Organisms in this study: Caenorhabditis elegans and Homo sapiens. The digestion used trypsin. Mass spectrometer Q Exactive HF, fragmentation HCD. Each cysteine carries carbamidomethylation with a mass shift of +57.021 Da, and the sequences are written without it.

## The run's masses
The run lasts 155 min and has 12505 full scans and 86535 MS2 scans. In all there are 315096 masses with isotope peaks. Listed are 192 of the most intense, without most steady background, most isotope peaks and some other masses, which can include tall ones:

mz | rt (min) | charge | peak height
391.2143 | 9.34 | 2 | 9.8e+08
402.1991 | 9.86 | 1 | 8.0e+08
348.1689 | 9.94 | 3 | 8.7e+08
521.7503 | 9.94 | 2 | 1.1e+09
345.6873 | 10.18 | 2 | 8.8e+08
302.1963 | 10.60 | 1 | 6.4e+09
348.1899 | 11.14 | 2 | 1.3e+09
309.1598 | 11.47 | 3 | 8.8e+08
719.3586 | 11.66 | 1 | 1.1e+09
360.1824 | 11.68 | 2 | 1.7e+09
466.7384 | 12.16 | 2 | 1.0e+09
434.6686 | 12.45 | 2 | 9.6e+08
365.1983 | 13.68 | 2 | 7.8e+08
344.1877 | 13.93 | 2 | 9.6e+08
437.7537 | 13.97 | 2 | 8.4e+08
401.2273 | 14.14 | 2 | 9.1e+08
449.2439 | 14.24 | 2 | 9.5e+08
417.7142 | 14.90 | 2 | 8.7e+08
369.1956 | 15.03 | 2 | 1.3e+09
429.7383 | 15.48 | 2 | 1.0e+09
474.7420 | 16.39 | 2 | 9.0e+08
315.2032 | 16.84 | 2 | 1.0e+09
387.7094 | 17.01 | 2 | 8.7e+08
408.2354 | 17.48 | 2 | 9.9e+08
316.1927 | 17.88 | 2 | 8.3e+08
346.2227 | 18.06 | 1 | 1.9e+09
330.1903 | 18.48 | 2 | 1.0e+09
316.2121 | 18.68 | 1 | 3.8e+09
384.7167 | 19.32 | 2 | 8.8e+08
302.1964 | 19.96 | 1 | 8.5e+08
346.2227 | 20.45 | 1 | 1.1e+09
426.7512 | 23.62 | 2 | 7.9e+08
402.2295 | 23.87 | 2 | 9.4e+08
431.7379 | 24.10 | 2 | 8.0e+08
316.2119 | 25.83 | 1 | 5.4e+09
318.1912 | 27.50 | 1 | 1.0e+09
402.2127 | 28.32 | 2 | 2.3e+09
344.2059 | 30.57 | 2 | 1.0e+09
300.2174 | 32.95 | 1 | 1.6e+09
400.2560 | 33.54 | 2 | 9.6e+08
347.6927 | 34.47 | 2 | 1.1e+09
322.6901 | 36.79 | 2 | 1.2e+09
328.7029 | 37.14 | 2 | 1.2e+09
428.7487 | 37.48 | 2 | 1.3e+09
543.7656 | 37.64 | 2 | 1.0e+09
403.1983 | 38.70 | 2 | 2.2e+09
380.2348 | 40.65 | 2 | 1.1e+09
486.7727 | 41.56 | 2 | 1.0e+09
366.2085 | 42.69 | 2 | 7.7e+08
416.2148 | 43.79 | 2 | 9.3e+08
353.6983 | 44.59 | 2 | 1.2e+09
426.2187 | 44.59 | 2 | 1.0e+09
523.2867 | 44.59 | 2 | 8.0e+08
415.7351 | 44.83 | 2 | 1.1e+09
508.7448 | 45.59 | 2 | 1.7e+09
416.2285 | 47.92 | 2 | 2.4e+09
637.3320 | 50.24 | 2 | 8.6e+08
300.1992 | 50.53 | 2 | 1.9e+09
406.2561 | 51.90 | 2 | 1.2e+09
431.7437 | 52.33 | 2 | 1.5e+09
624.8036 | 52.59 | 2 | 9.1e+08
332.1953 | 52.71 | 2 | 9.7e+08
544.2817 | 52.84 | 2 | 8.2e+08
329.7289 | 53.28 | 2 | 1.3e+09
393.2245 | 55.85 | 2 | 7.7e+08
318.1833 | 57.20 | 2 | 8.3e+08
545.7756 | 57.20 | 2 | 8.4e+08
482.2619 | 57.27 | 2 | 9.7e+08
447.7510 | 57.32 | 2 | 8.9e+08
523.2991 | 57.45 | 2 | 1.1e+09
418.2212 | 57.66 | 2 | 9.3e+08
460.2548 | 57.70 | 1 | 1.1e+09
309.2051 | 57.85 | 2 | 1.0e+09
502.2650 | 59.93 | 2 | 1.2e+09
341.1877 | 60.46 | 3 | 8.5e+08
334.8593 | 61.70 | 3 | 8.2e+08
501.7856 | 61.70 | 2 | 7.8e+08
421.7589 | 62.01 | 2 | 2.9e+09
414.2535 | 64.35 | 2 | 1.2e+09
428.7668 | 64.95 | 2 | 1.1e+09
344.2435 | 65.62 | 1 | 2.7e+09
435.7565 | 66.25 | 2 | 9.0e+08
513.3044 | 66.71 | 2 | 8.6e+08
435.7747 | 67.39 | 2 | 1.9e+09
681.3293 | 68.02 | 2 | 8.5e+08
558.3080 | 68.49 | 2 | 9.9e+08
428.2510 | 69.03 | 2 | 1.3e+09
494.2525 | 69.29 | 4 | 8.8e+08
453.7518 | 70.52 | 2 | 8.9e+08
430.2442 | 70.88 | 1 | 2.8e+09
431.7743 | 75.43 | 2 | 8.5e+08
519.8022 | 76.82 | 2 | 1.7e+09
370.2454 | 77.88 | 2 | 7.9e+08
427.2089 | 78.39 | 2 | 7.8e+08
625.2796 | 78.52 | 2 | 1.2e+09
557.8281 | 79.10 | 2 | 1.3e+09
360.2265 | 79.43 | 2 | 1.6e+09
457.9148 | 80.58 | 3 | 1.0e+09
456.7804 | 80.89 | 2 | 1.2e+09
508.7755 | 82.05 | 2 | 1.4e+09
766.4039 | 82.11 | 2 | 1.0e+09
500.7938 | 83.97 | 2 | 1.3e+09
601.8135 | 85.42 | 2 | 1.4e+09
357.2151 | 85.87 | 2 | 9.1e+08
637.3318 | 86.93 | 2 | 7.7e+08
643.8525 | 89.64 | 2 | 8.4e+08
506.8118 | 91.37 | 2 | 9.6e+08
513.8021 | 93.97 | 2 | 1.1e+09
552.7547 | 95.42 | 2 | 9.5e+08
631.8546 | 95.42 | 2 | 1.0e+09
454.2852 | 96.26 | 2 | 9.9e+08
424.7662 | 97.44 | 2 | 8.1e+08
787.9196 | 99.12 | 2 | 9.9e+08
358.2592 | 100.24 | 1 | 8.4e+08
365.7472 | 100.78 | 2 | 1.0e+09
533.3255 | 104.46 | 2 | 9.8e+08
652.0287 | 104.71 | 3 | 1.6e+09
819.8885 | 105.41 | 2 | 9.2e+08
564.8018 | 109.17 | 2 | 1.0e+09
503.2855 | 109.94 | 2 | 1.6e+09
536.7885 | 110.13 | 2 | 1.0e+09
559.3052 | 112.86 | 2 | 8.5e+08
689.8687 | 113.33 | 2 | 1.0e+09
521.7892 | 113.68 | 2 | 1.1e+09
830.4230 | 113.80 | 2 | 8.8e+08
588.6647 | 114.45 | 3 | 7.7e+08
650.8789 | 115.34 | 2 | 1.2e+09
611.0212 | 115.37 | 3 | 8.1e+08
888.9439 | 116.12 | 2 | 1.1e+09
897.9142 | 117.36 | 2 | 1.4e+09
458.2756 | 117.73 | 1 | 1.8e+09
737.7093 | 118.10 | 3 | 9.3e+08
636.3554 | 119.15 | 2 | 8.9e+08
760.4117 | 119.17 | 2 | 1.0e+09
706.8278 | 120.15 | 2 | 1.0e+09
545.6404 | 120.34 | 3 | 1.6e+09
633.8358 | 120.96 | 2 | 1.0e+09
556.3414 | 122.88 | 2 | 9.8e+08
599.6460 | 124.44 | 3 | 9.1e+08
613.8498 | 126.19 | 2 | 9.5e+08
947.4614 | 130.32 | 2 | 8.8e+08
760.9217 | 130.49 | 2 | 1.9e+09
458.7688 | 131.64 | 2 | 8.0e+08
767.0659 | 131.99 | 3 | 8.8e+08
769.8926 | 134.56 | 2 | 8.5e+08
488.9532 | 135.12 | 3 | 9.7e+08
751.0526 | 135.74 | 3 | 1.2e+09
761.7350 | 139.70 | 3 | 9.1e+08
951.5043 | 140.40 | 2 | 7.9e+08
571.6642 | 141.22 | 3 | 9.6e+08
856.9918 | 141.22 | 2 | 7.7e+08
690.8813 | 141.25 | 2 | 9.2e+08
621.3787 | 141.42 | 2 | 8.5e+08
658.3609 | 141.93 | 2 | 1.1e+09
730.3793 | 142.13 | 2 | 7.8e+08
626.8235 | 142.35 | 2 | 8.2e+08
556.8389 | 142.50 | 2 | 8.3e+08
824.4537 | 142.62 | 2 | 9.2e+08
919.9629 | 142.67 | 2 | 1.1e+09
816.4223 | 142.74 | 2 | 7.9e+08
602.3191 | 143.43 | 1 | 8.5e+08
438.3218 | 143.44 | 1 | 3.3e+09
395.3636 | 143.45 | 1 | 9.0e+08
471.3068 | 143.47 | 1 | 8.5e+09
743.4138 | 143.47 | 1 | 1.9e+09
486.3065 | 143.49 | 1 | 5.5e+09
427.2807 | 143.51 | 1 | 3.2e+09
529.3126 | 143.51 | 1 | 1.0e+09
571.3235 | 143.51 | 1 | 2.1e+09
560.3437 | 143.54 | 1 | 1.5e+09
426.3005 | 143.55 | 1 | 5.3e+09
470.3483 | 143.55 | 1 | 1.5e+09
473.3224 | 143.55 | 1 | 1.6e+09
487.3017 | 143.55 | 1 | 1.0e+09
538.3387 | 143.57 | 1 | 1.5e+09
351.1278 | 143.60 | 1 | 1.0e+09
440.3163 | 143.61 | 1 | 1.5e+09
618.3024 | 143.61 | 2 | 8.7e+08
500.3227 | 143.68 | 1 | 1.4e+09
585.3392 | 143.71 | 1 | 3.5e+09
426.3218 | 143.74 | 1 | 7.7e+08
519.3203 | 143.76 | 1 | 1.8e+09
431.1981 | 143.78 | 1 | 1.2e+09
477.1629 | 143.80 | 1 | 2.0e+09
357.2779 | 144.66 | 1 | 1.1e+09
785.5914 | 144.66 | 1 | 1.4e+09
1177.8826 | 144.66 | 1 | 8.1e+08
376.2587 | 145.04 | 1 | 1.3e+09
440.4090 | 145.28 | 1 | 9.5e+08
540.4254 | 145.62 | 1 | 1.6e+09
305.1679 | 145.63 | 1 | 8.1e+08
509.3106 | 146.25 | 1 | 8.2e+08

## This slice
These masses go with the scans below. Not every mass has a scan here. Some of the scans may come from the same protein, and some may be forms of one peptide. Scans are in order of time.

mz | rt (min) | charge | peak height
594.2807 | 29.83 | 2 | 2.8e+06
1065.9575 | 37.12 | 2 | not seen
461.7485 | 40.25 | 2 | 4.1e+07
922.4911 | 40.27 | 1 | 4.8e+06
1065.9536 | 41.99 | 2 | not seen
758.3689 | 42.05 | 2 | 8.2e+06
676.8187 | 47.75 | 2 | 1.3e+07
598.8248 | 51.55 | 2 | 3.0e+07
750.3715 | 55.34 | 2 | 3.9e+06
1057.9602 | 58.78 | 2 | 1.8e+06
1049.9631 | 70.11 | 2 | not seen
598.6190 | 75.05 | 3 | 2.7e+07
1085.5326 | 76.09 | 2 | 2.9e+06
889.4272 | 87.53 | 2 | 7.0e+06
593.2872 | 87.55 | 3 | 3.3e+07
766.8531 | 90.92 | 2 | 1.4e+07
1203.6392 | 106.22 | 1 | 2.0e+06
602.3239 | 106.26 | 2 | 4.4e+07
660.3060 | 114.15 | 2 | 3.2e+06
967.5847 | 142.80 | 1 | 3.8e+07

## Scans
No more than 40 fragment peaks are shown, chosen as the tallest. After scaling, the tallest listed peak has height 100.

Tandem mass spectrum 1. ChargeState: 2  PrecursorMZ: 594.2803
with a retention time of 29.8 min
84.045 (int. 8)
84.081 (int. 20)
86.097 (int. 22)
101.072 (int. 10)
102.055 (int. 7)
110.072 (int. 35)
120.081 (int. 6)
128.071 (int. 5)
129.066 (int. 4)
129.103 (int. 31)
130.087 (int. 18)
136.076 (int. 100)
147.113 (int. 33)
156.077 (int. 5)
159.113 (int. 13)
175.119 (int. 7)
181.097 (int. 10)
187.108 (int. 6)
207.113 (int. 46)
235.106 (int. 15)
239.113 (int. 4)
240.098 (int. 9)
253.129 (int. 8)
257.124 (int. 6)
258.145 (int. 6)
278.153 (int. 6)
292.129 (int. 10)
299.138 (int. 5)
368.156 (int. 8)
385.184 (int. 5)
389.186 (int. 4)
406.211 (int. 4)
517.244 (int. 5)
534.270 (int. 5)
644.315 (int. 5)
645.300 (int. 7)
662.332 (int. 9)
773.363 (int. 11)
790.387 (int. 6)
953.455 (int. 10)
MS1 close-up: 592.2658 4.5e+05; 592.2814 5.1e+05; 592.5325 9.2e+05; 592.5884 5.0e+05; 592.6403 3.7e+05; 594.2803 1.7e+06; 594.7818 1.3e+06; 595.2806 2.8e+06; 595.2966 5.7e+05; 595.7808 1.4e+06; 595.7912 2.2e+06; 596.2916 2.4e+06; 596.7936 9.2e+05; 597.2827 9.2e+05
Interpretation: AYYQQQQMK - confident
From: Uncharacterized protein C51G7.4 (C51G7.4, Q9N5W1)
Fragment ions:
m/z 84.045: imm Q-NH3
m/z 84.081: imm K-NH3
m/z 101.072: imm Q
m/z 129.103: y1-H2O
m/z 130.087: y1-NH3
m/z 136.076: imm Y
m/z 147.113: y1
m/z 207.113: a2
m/z 235.106: b2
m/z 257.124: QQ internal
m/z 278.153: y2
m/z 292.129: YQ internal
m/z 385.184: QQQ internal
m/z 389.186: y3-NH3
m/z 406.211: y3
m/z 517.244: y4-NH3
m/z 534.270: y4
m/z 645.300: y5-NH3
m/z 662.332: y5
m/z 773.363: y6-NH3
m/z 790.387: y6
m/z 953.455: y7

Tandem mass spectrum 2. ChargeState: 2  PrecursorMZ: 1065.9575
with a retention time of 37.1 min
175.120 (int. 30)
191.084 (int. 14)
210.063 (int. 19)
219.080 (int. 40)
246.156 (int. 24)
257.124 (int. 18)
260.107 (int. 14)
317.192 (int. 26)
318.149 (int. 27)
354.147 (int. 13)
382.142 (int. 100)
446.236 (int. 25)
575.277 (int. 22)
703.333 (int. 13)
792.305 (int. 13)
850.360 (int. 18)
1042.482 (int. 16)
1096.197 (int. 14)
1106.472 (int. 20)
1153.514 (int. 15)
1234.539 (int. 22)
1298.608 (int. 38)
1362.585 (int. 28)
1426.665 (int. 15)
Interpretation: M[+15.9949]AYMQQQQQQM[+15.9949]QEEAAR - confident
From: Uncharacterized protein C51G7.4 (C51G7.4, Q9N5W1)
Fragment ions:
m/z 175.120: y1
m/z 191.084: a2
m/z 219.080: b2
m/z 246.156: y2
m/z 257.124: QQ internal
m/z 260.107: MQ internal
m/z 317.192: y3
m/z 354.147: a3
m/z 382.142: b3
m/z 446.236: y4
m/z 575.277: y5
m/z 703.333: y6
m/z 850.360: y7
m/z 1042.482: y9-CH4SO
m/z 1106.472: y9
m/z 1234.539: y10
m/z 1298.608: y11-CH4SO
m/z 1362.585: y11
m/z 1426.665: y12-CH4SO

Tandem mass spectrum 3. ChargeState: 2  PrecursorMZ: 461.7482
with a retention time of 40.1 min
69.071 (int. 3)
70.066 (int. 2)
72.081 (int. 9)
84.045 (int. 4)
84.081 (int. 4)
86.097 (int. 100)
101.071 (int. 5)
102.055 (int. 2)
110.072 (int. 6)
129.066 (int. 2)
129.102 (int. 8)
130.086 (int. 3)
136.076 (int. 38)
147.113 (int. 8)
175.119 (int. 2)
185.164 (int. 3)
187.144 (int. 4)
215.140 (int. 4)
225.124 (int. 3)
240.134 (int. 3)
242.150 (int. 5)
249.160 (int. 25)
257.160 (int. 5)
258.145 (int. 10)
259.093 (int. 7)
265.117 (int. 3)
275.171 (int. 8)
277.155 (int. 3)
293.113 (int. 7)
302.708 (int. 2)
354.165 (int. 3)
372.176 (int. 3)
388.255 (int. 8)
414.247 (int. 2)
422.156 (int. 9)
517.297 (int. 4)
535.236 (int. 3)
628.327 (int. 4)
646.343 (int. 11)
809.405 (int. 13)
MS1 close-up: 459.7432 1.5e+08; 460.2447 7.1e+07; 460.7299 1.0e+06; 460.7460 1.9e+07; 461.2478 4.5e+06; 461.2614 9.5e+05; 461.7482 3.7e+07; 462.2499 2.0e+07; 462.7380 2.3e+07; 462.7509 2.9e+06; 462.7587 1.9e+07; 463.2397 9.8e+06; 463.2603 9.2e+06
Interpretation: IYEELQK - confident
From: Uncharacterized protein C51G7.4 (C51G7.4, Q9N5W1)
Fragment ions:
m/z 84.045: imm E-H2O
m/z 84.081: imm K-NH3
m/z 86.097: imm L/I
m/z 101.071: imm Q
m/z 102.055: imm E
m/z 129.102: y1-H2O
m/z 130.086: y1-NH3
m/z 136.076: imm Y
m/z 147.113: y1
m/z 242.150: LQ internal
m/z 249.160: a2
m/z 257.160: y2-H2O
m/z 258.145: y2-NH3
m/z 259.093: EE internal
m/z 265.117: YE-CO internal
m/z 275.171: y2
m/z 277.155: b2
m/z 293.113: YE internal
m/z 354.165: EEL-H2O internal
m/z 372.176: EEL internal
m/z 388.255: y3
m/z 422.156: YEE internal
m/z 517.297: y4
m/z 535.236: b4
m/z 628.327: y5-H2O
m/z 646.343: y5
m/z 809.405: y6

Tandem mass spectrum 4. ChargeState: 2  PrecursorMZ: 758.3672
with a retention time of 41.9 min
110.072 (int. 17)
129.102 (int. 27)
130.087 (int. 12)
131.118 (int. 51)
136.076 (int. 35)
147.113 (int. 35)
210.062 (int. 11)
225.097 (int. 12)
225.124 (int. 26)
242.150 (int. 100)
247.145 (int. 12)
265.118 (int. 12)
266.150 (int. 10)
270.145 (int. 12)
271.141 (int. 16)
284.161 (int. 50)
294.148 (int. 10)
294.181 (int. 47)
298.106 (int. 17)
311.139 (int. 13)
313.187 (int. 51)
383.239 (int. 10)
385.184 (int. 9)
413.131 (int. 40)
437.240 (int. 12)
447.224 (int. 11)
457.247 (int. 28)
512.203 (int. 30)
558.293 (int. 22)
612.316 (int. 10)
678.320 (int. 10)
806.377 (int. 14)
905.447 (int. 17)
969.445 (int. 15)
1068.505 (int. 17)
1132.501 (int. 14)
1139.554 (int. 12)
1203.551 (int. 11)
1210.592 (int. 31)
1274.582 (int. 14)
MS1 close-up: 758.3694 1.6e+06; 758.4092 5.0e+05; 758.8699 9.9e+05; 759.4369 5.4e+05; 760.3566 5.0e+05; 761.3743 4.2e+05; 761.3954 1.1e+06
Interpretation: LQAAYYQQQQM[+15.9949]K - confident
From: Uncharacterized protein C51G7.4 (C51G7.4, Q9N5W1)
Fragment ions:
m/z 129.102: y1-H2O
m/z 130.087: y1-NH3
m/z 136.076: imm Y
m/z 147.113: y1
m/z 225.124: b2-NH3
m/z 242.150: b2
m/z 271.141: QAA internal
m/z 294.148: y2
m/z 313.187: b3
m/z 385.184: QQQ internal
m/z 678.320: y5
m/z 806.377: y6
m/z 905.447: y7-CH4SO
m/z 969.445: y7
m/z 1068.505: y8-CH4SO
m/z 1132.501: y8
m/z 1139.554: y9-CH4SO
m/z 1203.551: y9
m/z 1210.592: y10-CH4SO
m/z 1274.582: y10

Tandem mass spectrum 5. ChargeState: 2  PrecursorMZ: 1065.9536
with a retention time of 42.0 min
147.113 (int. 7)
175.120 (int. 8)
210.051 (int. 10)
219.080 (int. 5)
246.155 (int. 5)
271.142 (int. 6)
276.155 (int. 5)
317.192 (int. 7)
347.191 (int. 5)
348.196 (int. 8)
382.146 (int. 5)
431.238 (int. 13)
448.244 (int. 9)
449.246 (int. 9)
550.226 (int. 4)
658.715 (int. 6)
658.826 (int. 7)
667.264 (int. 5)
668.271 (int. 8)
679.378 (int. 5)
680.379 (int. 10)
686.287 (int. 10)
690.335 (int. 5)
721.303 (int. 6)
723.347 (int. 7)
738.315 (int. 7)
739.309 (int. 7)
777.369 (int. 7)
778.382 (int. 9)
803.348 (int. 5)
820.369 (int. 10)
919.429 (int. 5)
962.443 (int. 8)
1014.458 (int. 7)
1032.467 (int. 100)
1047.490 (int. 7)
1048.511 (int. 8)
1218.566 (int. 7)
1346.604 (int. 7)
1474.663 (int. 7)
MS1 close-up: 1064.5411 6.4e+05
Same precursor as scan 2, but 5 min later. A modification may sit on another residue here, which would move the fragments between the two sites. Recurring here: that scan's b2, b3, y1, y2 and y3.
Interpretation: M[+15.9949]AYM[+15.9949]QQQQQQMQEEAAR - confident
From: Uncharacterized protein C51G7.4 (C51G7.4, Q9N5W1)
Fragment ions:
m/z 175.120: y1
m/z 219.080: b2
m/z 246.155: y2
m/z 317.192: y3
m/z 382.146: b3
m/z 721.303: b6-CH4SO
m/z 962.443: y8
m/z 1218.566: y10
m/z 1346.604: y11
m/z 1474.663: y12

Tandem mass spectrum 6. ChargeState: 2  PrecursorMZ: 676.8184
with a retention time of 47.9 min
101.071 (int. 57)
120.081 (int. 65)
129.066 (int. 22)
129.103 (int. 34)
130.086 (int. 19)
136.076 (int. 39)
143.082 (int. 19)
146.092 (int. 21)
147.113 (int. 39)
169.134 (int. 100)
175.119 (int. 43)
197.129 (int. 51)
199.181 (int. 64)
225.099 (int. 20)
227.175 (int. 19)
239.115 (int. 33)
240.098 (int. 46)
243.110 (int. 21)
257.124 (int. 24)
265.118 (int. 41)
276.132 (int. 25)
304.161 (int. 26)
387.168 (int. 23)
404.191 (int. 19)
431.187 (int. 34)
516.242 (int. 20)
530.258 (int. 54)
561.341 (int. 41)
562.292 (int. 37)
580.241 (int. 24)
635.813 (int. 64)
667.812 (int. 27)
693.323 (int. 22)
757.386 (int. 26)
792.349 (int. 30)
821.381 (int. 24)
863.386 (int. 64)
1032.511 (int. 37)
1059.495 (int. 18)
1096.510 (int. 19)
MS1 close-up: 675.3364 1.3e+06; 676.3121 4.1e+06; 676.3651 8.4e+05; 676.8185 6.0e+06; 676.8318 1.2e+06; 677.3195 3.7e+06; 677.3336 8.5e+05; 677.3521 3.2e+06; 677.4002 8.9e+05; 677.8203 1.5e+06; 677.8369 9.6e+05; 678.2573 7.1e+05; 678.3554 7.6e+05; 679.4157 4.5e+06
Interpretation: QQFQQIM[+15.9949]EER - confident
From: Uncharacterized protein C51G7.4 (C51G7.4, Q9N5W1)
Fragment ions:
m/z 101.071: a1
m/z 120.081: imm F
m/z 175.119: y1
m/z 239.115: b2-H2O
m/z 240.098: b2-NH3
m/z 257.124: b2
m/z 304.161: y2
m/z 387.168: b3-NH3
m/z 404.191: b3
m/z 516.242: y4-CH4SO
m/z 580.241: y4
m/z 667.812: precursor-H2O^2+
m/z 693.323: y5
m/z 757.386: y6-CH4SO
m/z 821.381: y6
m/z 1032.511: y8-CH4SO
m/z 1096.510: y8

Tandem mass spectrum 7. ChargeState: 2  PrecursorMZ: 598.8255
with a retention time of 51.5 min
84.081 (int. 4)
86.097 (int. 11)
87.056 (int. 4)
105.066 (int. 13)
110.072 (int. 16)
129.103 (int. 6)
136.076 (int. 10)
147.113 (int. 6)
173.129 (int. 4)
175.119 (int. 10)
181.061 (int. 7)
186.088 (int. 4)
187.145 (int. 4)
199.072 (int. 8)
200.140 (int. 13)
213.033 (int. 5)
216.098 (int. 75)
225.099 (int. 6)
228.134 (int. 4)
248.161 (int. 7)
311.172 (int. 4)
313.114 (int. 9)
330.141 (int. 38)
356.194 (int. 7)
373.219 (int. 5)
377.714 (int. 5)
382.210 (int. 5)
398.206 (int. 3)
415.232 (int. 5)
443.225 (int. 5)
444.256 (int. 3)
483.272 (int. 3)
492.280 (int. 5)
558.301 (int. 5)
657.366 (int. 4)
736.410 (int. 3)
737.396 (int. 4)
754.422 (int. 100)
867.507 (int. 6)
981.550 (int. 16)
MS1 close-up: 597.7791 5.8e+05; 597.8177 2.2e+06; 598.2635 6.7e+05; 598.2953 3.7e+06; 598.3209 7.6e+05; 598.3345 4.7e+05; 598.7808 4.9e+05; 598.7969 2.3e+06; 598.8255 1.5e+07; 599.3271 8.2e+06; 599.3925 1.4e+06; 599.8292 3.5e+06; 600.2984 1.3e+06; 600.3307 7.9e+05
Interpretation: SQNIPVNAPTR - confident
From: Uncharacterized protein C51G7.4 (C51G7.4, Q9N5W1)
Fragment ions:
m/z 86.097: imm L/I
m/z 87.056: imm N
m/z 175.119: y1
m/z 186.088: NA internal
m/z 199.072: b2-NH3
m/z 200.140: NI-CO internal
m/z 216.098: b2
m/z 228.134: NI internal
m/z 311.172: PVN internal
m/z 313.114: b3-NH3
m/z 330.141: b3
m/z 356.194: y3-NH3
m/z 373.219: y3
m/z 377.714: y7^2+
m/z 382.210: PVNA internal
m/z 415.232: a4
m/z 443.225: b4
m/z 444.256: y4
m/z 558.301: y5
m/z 657.366: y6
m/z 736.410: y7-H2O
m/z 737.396: y7-NH3
m/z 754.422: y7
m/z 867.507: y8
m/z 981.550: y9

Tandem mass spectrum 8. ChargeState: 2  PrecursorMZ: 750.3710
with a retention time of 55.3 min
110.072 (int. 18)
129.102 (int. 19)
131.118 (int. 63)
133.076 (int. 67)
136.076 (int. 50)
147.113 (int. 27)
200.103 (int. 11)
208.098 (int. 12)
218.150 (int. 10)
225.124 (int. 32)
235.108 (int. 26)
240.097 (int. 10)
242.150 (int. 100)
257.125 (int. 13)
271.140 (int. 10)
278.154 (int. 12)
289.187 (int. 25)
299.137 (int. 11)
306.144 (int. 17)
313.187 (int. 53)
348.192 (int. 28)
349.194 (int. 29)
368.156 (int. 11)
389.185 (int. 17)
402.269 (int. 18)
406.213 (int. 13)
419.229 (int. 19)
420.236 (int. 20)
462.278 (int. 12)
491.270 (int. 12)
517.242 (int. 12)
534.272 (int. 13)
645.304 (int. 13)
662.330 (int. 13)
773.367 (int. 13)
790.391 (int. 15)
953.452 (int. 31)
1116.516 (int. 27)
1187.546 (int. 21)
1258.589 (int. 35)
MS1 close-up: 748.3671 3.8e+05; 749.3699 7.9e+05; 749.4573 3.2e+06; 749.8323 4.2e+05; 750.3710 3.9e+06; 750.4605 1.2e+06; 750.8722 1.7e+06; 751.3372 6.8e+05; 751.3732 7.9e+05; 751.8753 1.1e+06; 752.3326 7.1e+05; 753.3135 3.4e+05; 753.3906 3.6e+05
Against scan 4, this peptide measures about 15.99 Da lighter. Recurring here: that scan's b2, b3 and y1. Shifted by that mass: that scan's y2 to 278.154, y5 to 662.330, y6 to 790.391, y7 to 953.452, y8 to 1116.516.
Interpretation: LQAAYYQQQQMK - confident
From: Uncharacterized protein C51G7.4 (C51G7.4, Q9N5W1)
Fragment ions:
m/z 129.102: y1-H2O
m/z 136.076: imm Y
m/z 147.113: y1
m/z 200.103: QA internal
m/z 225.124: b2-NH3
m/z 235.108: AY internal
m/z 242.150: b2
m/z 257.125: QQ internal
m/z 271.140: QAA internal
m/z 278.154: y2
m/z 306.144: AAY internal
m/z 313.187: b3
m/z 389.185: y3-NH3
m/z 406.213: y3
m/z 517.242: y4-NH3
m/z 534.272: y4
m/z 645.304: y5-NH3
m/z 662.330: y5
m/z 773.367: y6-NH3
m/z 790.391: y6
m/z 953.452: y7
m/z 1116.516: y8
m/z 1187.546: y9
m/z 1258.589: y10

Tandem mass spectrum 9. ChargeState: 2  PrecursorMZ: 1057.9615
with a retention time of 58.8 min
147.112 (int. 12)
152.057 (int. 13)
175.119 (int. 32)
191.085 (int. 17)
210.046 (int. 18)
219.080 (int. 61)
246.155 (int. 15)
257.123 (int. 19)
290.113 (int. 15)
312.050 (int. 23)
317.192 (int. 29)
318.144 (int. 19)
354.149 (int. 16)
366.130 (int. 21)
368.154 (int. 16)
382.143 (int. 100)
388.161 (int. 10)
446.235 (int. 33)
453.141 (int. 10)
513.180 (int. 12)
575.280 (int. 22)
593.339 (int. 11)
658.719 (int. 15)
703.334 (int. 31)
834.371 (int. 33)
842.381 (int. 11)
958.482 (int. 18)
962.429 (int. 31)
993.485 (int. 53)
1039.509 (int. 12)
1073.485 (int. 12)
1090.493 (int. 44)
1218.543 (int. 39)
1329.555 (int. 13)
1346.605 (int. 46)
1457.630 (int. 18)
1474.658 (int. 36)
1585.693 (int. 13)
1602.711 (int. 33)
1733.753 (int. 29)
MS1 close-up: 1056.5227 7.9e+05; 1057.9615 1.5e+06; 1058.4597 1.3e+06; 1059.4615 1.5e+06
Against scan 5, the neutral mass is about 15.98 Da lighter. Recurring here: that scan's b3, y1, y2, y3, y8, y10, y11 and y12.
Interpretation: M[+15.9949]AYMQQQQQQMQEEAAR - confident
From: Uncharacterized protein C51G7.4 (C51G7.4, Q9N5W1)
Fragment ions:
m/z 175.119: y1
m/z 191.085: a2
m/z 219.080: b2
m/z 246.155: y2
m/z 257.123: QQ internal
m/z 317.192: y3
m/z 318.144: b3-CH4SO
m/z 354.149: a3
m/z 382.143: b3
m/z 388.161: MQQ internal
m/z 446.235: y4
m/z 513.180: b4
m/z 575.280: y5
m/z 703.334: y6
m/z 834.371: y7
m/z 962.429: y8
m/z 1073.485: y9-NH3
m/z 1090.493: y9
m/z 1218.543: y10
m/z 1346.605: y11
m/z 1457.630: y12-NH3
m/z 1474.658: y12
m/z 1585.693: y13-NH3
m/z 1602.711: y13
m/z 1733.753: y14

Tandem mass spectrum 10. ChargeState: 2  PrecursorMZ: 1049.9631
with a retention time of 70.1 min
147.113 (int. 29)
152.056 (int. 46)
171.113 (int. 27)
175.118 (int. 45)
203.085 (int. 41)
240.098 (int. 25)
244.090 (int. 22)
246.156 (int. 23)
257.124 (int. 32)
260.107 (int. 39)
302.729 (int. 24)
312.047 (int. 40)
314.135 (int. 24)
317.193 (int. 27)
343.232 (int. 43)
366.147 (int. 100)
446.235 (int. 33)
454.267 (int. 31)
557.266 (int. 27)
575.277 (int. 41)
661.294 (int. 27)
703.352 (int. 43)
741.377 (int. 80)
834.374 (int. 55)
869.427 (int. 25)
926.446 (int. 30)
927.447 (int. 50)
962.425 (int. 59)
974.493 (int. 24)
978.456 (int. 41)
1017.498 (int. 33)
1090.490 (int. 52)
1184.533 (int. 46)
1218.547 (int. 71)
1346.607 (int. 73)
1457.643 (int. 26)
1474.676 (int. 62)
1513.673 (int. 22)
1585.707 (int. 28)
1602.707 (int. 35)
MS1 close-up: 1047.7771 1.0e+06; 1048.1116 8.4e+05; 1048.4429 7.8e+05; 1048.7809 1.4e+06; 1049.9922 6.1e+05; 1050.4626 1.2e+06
Compared with scan 9, this peptide measures about 16.00 Da lighter. The peaks in common include scan 9's y4, y5, y7, y8, y9, y10, y11 and y12. Moved by the same mass: scan 9's b2 to 203.085, b3 to 366.147.
Interpretation: MAYMQQQQQQMQEEAAR - confident
From: Uncharacterized protein C51G7.4 (C51G7.4, Q9N5W1)
Fragment ions:
m/z 175.118: y1
m/z 203.085: b2
m/z 246.156: y2
m/z 257.124: QQ internal
m/z 260.107: MQ internal
m/z 317.193: y3
m/z 366.147: b3
m/z 446.235: y4
m/z 557.266: y5-H2O
m/z 575.277: y5
m/z 834.374: y7
m/z 962.425: y8
m/z 1090.490: y9
m/z 1218.547: y10
m/z 1346.607: y11
m/z 1457.643: y12-NH3
m/z 1474.676: y12
m/z 1585.707: y13-NH3

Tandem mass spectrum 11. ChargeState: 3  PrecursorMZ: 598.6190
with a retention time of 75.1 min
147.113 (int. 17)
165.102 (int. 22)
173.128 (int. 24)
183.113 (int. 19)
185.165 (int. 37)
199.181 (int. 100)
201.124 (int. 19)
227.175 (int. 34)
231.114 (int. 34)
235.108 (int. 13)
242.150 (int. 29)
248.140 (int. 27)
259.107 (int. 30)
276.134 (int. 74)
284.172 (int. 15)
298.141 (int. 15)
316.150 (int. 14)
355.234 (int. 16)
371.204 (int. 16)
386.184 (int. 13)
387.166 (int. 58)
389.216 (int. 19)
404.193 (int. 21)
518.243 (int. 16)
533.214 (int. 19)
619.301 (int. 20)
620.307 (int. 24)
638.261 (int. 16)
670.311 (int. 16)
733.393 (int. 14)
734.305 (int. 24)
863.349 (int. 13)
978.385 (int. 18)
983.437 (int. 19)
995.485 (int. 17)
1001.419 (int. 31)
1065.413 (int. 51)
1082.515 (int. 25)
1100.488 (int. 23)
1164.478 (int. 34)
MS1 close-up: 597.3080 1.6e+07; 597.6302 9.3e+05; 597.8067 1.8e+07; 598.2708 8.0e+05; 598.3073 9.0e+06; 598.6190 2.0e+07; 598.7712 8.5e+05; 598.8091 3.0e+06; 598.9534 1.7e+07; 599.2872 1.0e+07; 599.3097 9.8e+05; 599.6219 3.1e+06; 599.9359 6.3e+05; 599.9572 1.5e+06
Interpretation: ILQFQVSDESEM[+15.9949]SHK - confident
From: Actin-depolymerizing factor 1, isoforms a/b (F53E2.2, Q07750)
Fragment ions:
m/z 147.113: y1
m/z 199.181: a2
m/z 227.175: b2
m/z 284.172: y2
m/z 355.234: b3
m/z 371.204: y3
m/z 389.216: LQF internal
m/z 404.193: QFQ internal
m/z 518.243: y4
m/z 533.214: y9^2+
m/z 638.261: y11-NH3^2+
m/z 670.311: y6-CH4SO
m/z 734.305: y6
m/z 863.349: y7
m/z 978.385: y8
m/z 1001.419: y9-CH4SO
m/z 1065.413: y9
m/z 1100.488: y10-CH4SO
m/z 1164.478: y10

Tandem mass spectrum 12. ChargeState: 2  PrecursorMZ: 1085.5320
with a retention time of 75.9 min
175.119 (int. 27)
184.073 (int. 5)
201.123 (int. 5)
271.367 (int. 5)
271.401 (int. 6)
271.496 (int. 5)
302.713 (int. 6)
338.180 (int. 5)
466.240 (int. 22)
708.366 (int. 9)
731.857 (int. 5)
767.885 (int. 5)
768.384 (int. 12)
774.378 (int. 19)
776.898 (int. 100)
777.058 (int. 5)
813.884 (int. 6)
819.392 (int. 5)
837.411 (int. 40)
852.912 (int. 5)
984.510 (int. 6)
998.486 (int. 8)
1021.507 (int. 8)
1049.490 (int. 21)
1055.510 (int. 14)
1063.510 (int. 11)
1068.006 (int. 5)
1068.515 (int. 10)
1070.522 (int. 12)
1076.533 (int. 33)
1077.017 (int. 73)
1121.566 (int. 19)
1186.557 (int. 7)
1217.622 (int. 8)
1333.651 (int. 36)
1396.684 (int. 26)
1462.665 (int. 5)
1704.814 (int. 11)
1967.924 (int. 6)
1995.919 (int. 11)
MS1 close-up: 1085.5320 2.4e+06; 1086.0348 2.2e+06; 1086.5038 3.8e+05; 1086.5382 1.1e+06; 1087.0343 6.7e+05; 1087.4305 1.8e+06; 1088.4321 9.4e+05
Interpretation: SSTNLDRPLHPDEIEQYR - confident
From: Uncharacterized protein C51G7.4 (C51G7.4, Q9N5W1)
Fragment ions:
m/z 175.119: y1
m/z 338.180: y2
m/z 466.240: y3
m/z 708.366: y5
m/z 731.857: b13^2+
m/z 767.885: y12-H2O^2+
m/z 768.384: y12-NH3^2+
m/z 774.378: b7
m/z 776.898: y12^2+
m/z 819.392: y6-H2O
m/z 837.411: y6
m/z 852.912: b15^2+
m/z 984.510: b9
m/z 998.486: b17^2+
m/z 1049.490: y8
m/z 1076.533: precursor-H2O^2+
m/z 1077.017: precursor-NH3^2+
m/z 1121.566: b10
m/z 1186.557: y9
m/z 1333.651: b12
m/z 1396.684: y11
m/z 1704.814: b15
m/z 1995.919: b17

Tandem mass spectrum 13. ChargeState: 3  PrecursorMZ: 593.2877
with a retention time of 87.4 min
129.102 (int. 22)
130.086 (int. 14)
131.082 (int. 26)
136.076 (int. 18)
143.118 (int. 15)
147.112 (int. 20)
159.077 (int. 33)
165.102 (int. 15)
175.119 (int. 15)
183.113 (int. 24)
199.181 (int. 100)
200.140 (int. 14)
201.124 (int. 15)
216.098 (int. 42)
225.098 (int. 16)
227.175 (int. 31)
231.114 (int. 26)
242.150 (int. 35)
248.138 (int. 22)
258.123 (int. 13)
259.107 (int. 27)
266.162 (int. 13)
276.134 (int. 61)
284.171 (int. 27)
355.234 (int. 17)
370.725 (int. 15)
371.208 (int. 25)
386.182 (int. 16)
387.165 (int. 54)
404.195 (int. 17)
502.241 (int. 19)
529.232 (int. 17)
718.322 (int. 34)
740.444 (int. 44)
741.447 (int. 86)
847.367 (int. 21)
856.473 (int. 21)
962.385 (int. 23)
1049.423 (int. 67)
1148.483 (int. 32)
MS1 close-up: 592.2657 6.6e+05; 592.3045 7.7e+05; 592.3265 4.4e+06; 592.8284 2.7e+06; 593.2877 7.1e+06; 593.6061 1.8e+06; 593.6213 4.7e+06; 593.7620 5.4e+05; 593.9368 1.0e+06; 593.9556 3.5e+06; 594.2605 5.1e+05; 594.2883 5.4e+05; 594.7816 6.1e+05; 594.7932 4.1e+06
Against scan 11, the neutral mass is about 15.99 Da lighter. Recurring here: that scan's b2, b3, y1, y2 and y3. Shifted by that mass: scan 11's y4 to 502.241, y6 to 718.322, y7 to 847.367, y8 to 962.385, y9 to 1049.423.
Interpretation: ILQFQVSDESEMSHK - confident
From: Actin-depolymerizing factor 1, isoforms a/b (F53E2.2, Q07750)
Fragment ions:
m/z 129.102: y1-H2O
m/z 130.086: y1-NH3
m/z 147.112: y1
m/z 199.181: a2
m/z 227.175: b2
m/z 266.162: y2-H2O
m/z 284.171: y2
m/z 355.234: b3
m/z 371.208: y3
m/z 404.195: QFQ internal
m/z 502.241: y4
m/z 718.322: y6
m/z 847.367: y7
m/z 962.385: y8
m/z 1049.423: y9
m/z 1148.483: y10

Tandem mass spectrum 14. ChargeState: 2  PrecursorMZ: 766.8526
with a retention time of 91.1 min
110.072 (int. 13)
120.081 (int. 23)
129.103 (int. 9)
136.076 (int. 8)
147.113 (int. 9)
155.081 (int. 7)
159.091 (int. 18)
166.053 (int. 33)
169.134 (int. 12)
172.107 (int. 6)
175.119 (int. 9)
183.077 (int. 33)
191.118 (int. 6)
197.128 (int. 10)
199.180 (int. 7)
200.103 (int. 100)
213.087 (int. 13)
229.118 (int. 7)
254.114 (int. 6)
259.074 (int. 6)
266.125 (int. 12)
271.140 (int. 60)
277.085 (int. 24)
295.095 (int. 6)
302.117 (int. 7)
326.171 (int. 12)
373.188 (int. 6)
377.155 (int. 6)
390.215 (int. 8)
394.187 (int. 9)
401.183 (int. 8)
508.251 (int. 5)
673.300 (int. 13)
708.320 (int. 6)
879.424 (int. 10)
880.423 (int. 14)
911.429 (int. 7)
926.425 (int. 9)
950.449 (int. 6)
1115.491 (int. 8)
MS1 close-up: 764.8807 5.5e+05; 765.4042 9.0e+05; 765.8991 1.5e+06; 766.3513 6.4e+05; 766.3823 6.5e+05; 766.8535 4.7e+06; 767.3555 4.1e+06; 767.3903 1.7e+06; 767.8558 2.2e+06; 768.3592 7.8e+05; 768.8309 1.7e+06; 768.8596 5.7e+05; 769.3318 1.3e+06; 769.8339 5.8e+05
Interpretation: AQAFWQQHQLEM[+15.9949] - confident
From: Uncharacterized protein C51G7.4 (C51G7.4, Q9N5W1)
Fragment ions:
m/z 110.072: imm H
m/z 120.081: imm F
m/z 159.091: imm W
m/z 166.053: y1
m/z 172.107: a2
m/z 183.077: b2-NH3
m/z 200.103: b2
m/z 254.114: b3-NH3
m/z 266.125: QH internal
m/z 271.140: b3
m/z 277.085: y2-H2O
m/z 295.095: y2
m/z 401.183: y6^2+
m/z 508.251: HQLE internal
m/z 673.300: y5
m/z 1115.491: y8

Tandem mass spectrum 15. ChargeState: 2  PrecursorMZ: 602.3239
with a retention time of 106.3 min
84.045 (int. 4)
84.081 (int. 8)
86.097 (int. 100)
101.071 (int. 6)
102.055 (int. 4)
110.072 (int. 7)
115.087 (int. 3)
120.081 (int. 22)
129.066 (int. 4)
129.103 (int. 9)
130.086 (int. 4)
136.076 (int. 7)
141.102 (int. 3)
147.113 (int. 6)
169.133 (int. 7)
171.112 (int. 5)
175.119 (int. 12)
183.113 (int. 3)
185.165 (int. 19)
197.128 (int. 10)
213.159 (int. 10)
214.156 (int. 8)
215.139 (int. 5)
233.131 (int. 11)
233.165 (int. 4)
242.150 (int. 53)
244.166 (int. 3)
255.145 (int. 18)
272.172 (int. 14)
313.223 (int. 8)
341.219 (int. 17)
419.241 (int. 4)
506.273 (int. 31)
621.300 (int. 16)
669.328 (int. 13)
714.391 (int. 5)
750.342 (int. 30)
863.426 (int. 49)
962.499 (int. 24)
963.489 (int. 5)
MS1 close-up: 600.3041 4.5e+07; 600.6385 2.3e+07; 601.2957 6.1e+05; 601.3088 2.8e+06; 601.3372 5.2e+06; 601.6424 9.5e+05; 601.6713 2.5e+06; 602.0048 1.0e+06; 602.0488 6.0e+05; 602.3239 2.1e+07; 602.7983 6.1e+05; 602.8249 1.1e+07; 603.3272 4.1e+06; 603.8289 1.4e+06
Interpretation: GAIVIEDSFPR - confident
From: Uncharacterized protein C51G7.4 (C51G7.4, Q9N5W1)
Fragment ions:
m/z 84.045: imm E-H2O
m/z 86.097: imm L/I
m/z 101.071: a2
m/z 102.055: imm E
m/z 120.081: imm F
m/z 129.066: b2
m/z 175.119: y1
m/z 185.165: IV-CO internal
m/z 213.159: IV internal
m/z 214.156: a3
m/z 242.150: b3
m/z 255.145: y2-NH3
m/z 272.172: y2
m/z 313.223: a4
m/z 341.219: b4
m/z 419.241: y3
m/z 506.273: y4
m/z 621.300: y5
m/z 750.342: y6
m/z 863.426: y7
m/z 962.499: y8

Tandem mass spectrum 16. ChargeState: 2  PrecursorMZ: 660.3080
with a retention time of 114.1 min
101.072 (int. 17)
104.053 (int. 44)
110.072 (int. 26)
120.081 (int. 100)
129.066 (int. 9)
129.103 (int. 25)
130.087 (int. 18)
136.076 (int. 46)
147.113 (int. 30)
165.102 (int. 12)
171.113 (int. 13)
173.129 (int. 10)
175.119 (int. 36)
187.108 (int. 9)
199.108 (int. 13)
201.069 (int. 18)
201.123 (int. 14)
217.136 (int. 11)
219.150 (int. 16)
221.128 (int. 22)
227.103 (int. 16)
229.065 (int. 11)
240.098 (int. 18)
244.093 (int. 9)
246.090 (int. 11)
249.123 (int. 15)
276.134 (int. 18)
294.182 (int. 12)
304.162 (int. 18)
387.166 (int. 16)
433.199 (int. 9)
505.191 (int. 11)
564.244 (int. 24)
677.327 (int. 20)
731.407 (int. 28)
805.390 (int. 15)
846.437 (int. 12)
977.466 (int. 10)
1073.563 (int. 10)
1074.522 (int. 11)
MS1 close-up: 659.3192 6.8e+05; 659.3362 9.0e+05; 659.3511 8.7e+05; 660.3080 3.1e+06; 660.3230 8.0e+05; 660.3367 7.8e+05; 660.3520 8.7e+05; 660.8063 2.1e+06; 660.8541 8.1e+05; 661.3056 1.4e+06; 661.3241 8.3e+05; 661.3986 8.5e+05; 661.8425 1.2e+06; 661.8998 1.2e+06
Interpretation: [-17.0265]-QQFQQIMEER - confident
From: Uncharacterized protein C51G7.4 (C51G7.4, Q9N5W1)
Fragment ions:
m/z 101.072: imm Q
m/z 104.053: imm M
m/z 120.081: imm F
m/z 175.119: y1
m/z 240.098: b2
m/z 304.162: y2
m/z 387.166: b3
m/z 433.199: y3
m/z 564.244: y4
m/z 677.327: y5
m/z 805.390: y6

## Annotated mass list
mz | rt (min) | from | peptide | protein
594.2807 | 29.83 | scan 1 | AYYQQQQMK | C51G7.4
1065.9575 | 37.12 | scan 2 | M[+15.9949]AYMQQQQQQM[+15.9949]QEEAAR | C51G7.4
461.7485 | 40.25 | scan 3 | IYEELQK | C51G7.4
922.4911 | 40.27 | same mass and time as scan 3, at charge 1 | IYEELQK | C51G7.4
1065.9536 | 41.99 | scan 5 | M[+15.9949]AYM[+15.9949]QQQQQQMQEEAAR | C51G7.4
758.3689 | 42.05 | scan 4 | LQAAYYQQQQM[+15.9949]K | C51G7.4
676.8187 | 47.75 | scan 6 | QQFQQIM[+15.9949]EER | C51G7.4
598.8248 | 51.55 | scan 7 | SQNIPVNAPTR | C51G7.4
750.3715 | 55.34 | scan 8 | LQAAYYQQQQMK | C51G7.4
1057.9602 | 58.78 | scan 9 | M[+15.9949]AYMQQQQQQMQEEAAR | C51G7.4
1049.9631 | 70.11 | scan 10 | MAYMQQQQQQMQEEAAR | C51G7.4
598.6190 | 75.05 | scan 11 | ILQFQVSDESEM[+15.9949]SHK | F53E2.2
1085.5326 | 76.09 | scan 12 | SSTNLDRPLHPDEIEQYR | C51G7.4
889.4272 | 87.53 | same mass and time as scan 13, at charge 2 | ILQFQVSDESEMSHK | F53E2.2
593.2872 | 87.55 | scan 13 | ILQFQVSDESEMSHK | F53E2.2
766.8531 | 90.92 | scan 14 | AQAFWQQHQLEM[+15.9949] | C51G7.4
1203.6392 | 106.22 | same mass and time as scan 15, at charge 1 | GAIVIEDSFPR | C51G7.4
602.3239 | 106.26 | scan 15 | GAIVIEDSFPR | C51G7.4
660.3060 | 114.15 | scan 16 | [-17.0265]-QQFQQIMEER | C51G7.4
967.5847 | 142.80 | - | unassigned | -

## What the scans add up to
- Scans 1, 2, 3, 4, 5, 6, 7, 8, 9, 10, 12, 14, 15 and 16: 9 peptides of Uncharacterized protein C51G7.4 (C51G7.4, Q9N5W1). These scans cover residues 181-198, 204-213, 230-258, 287-298, 393-399, 401-411 and 500-510 of its 579 residues.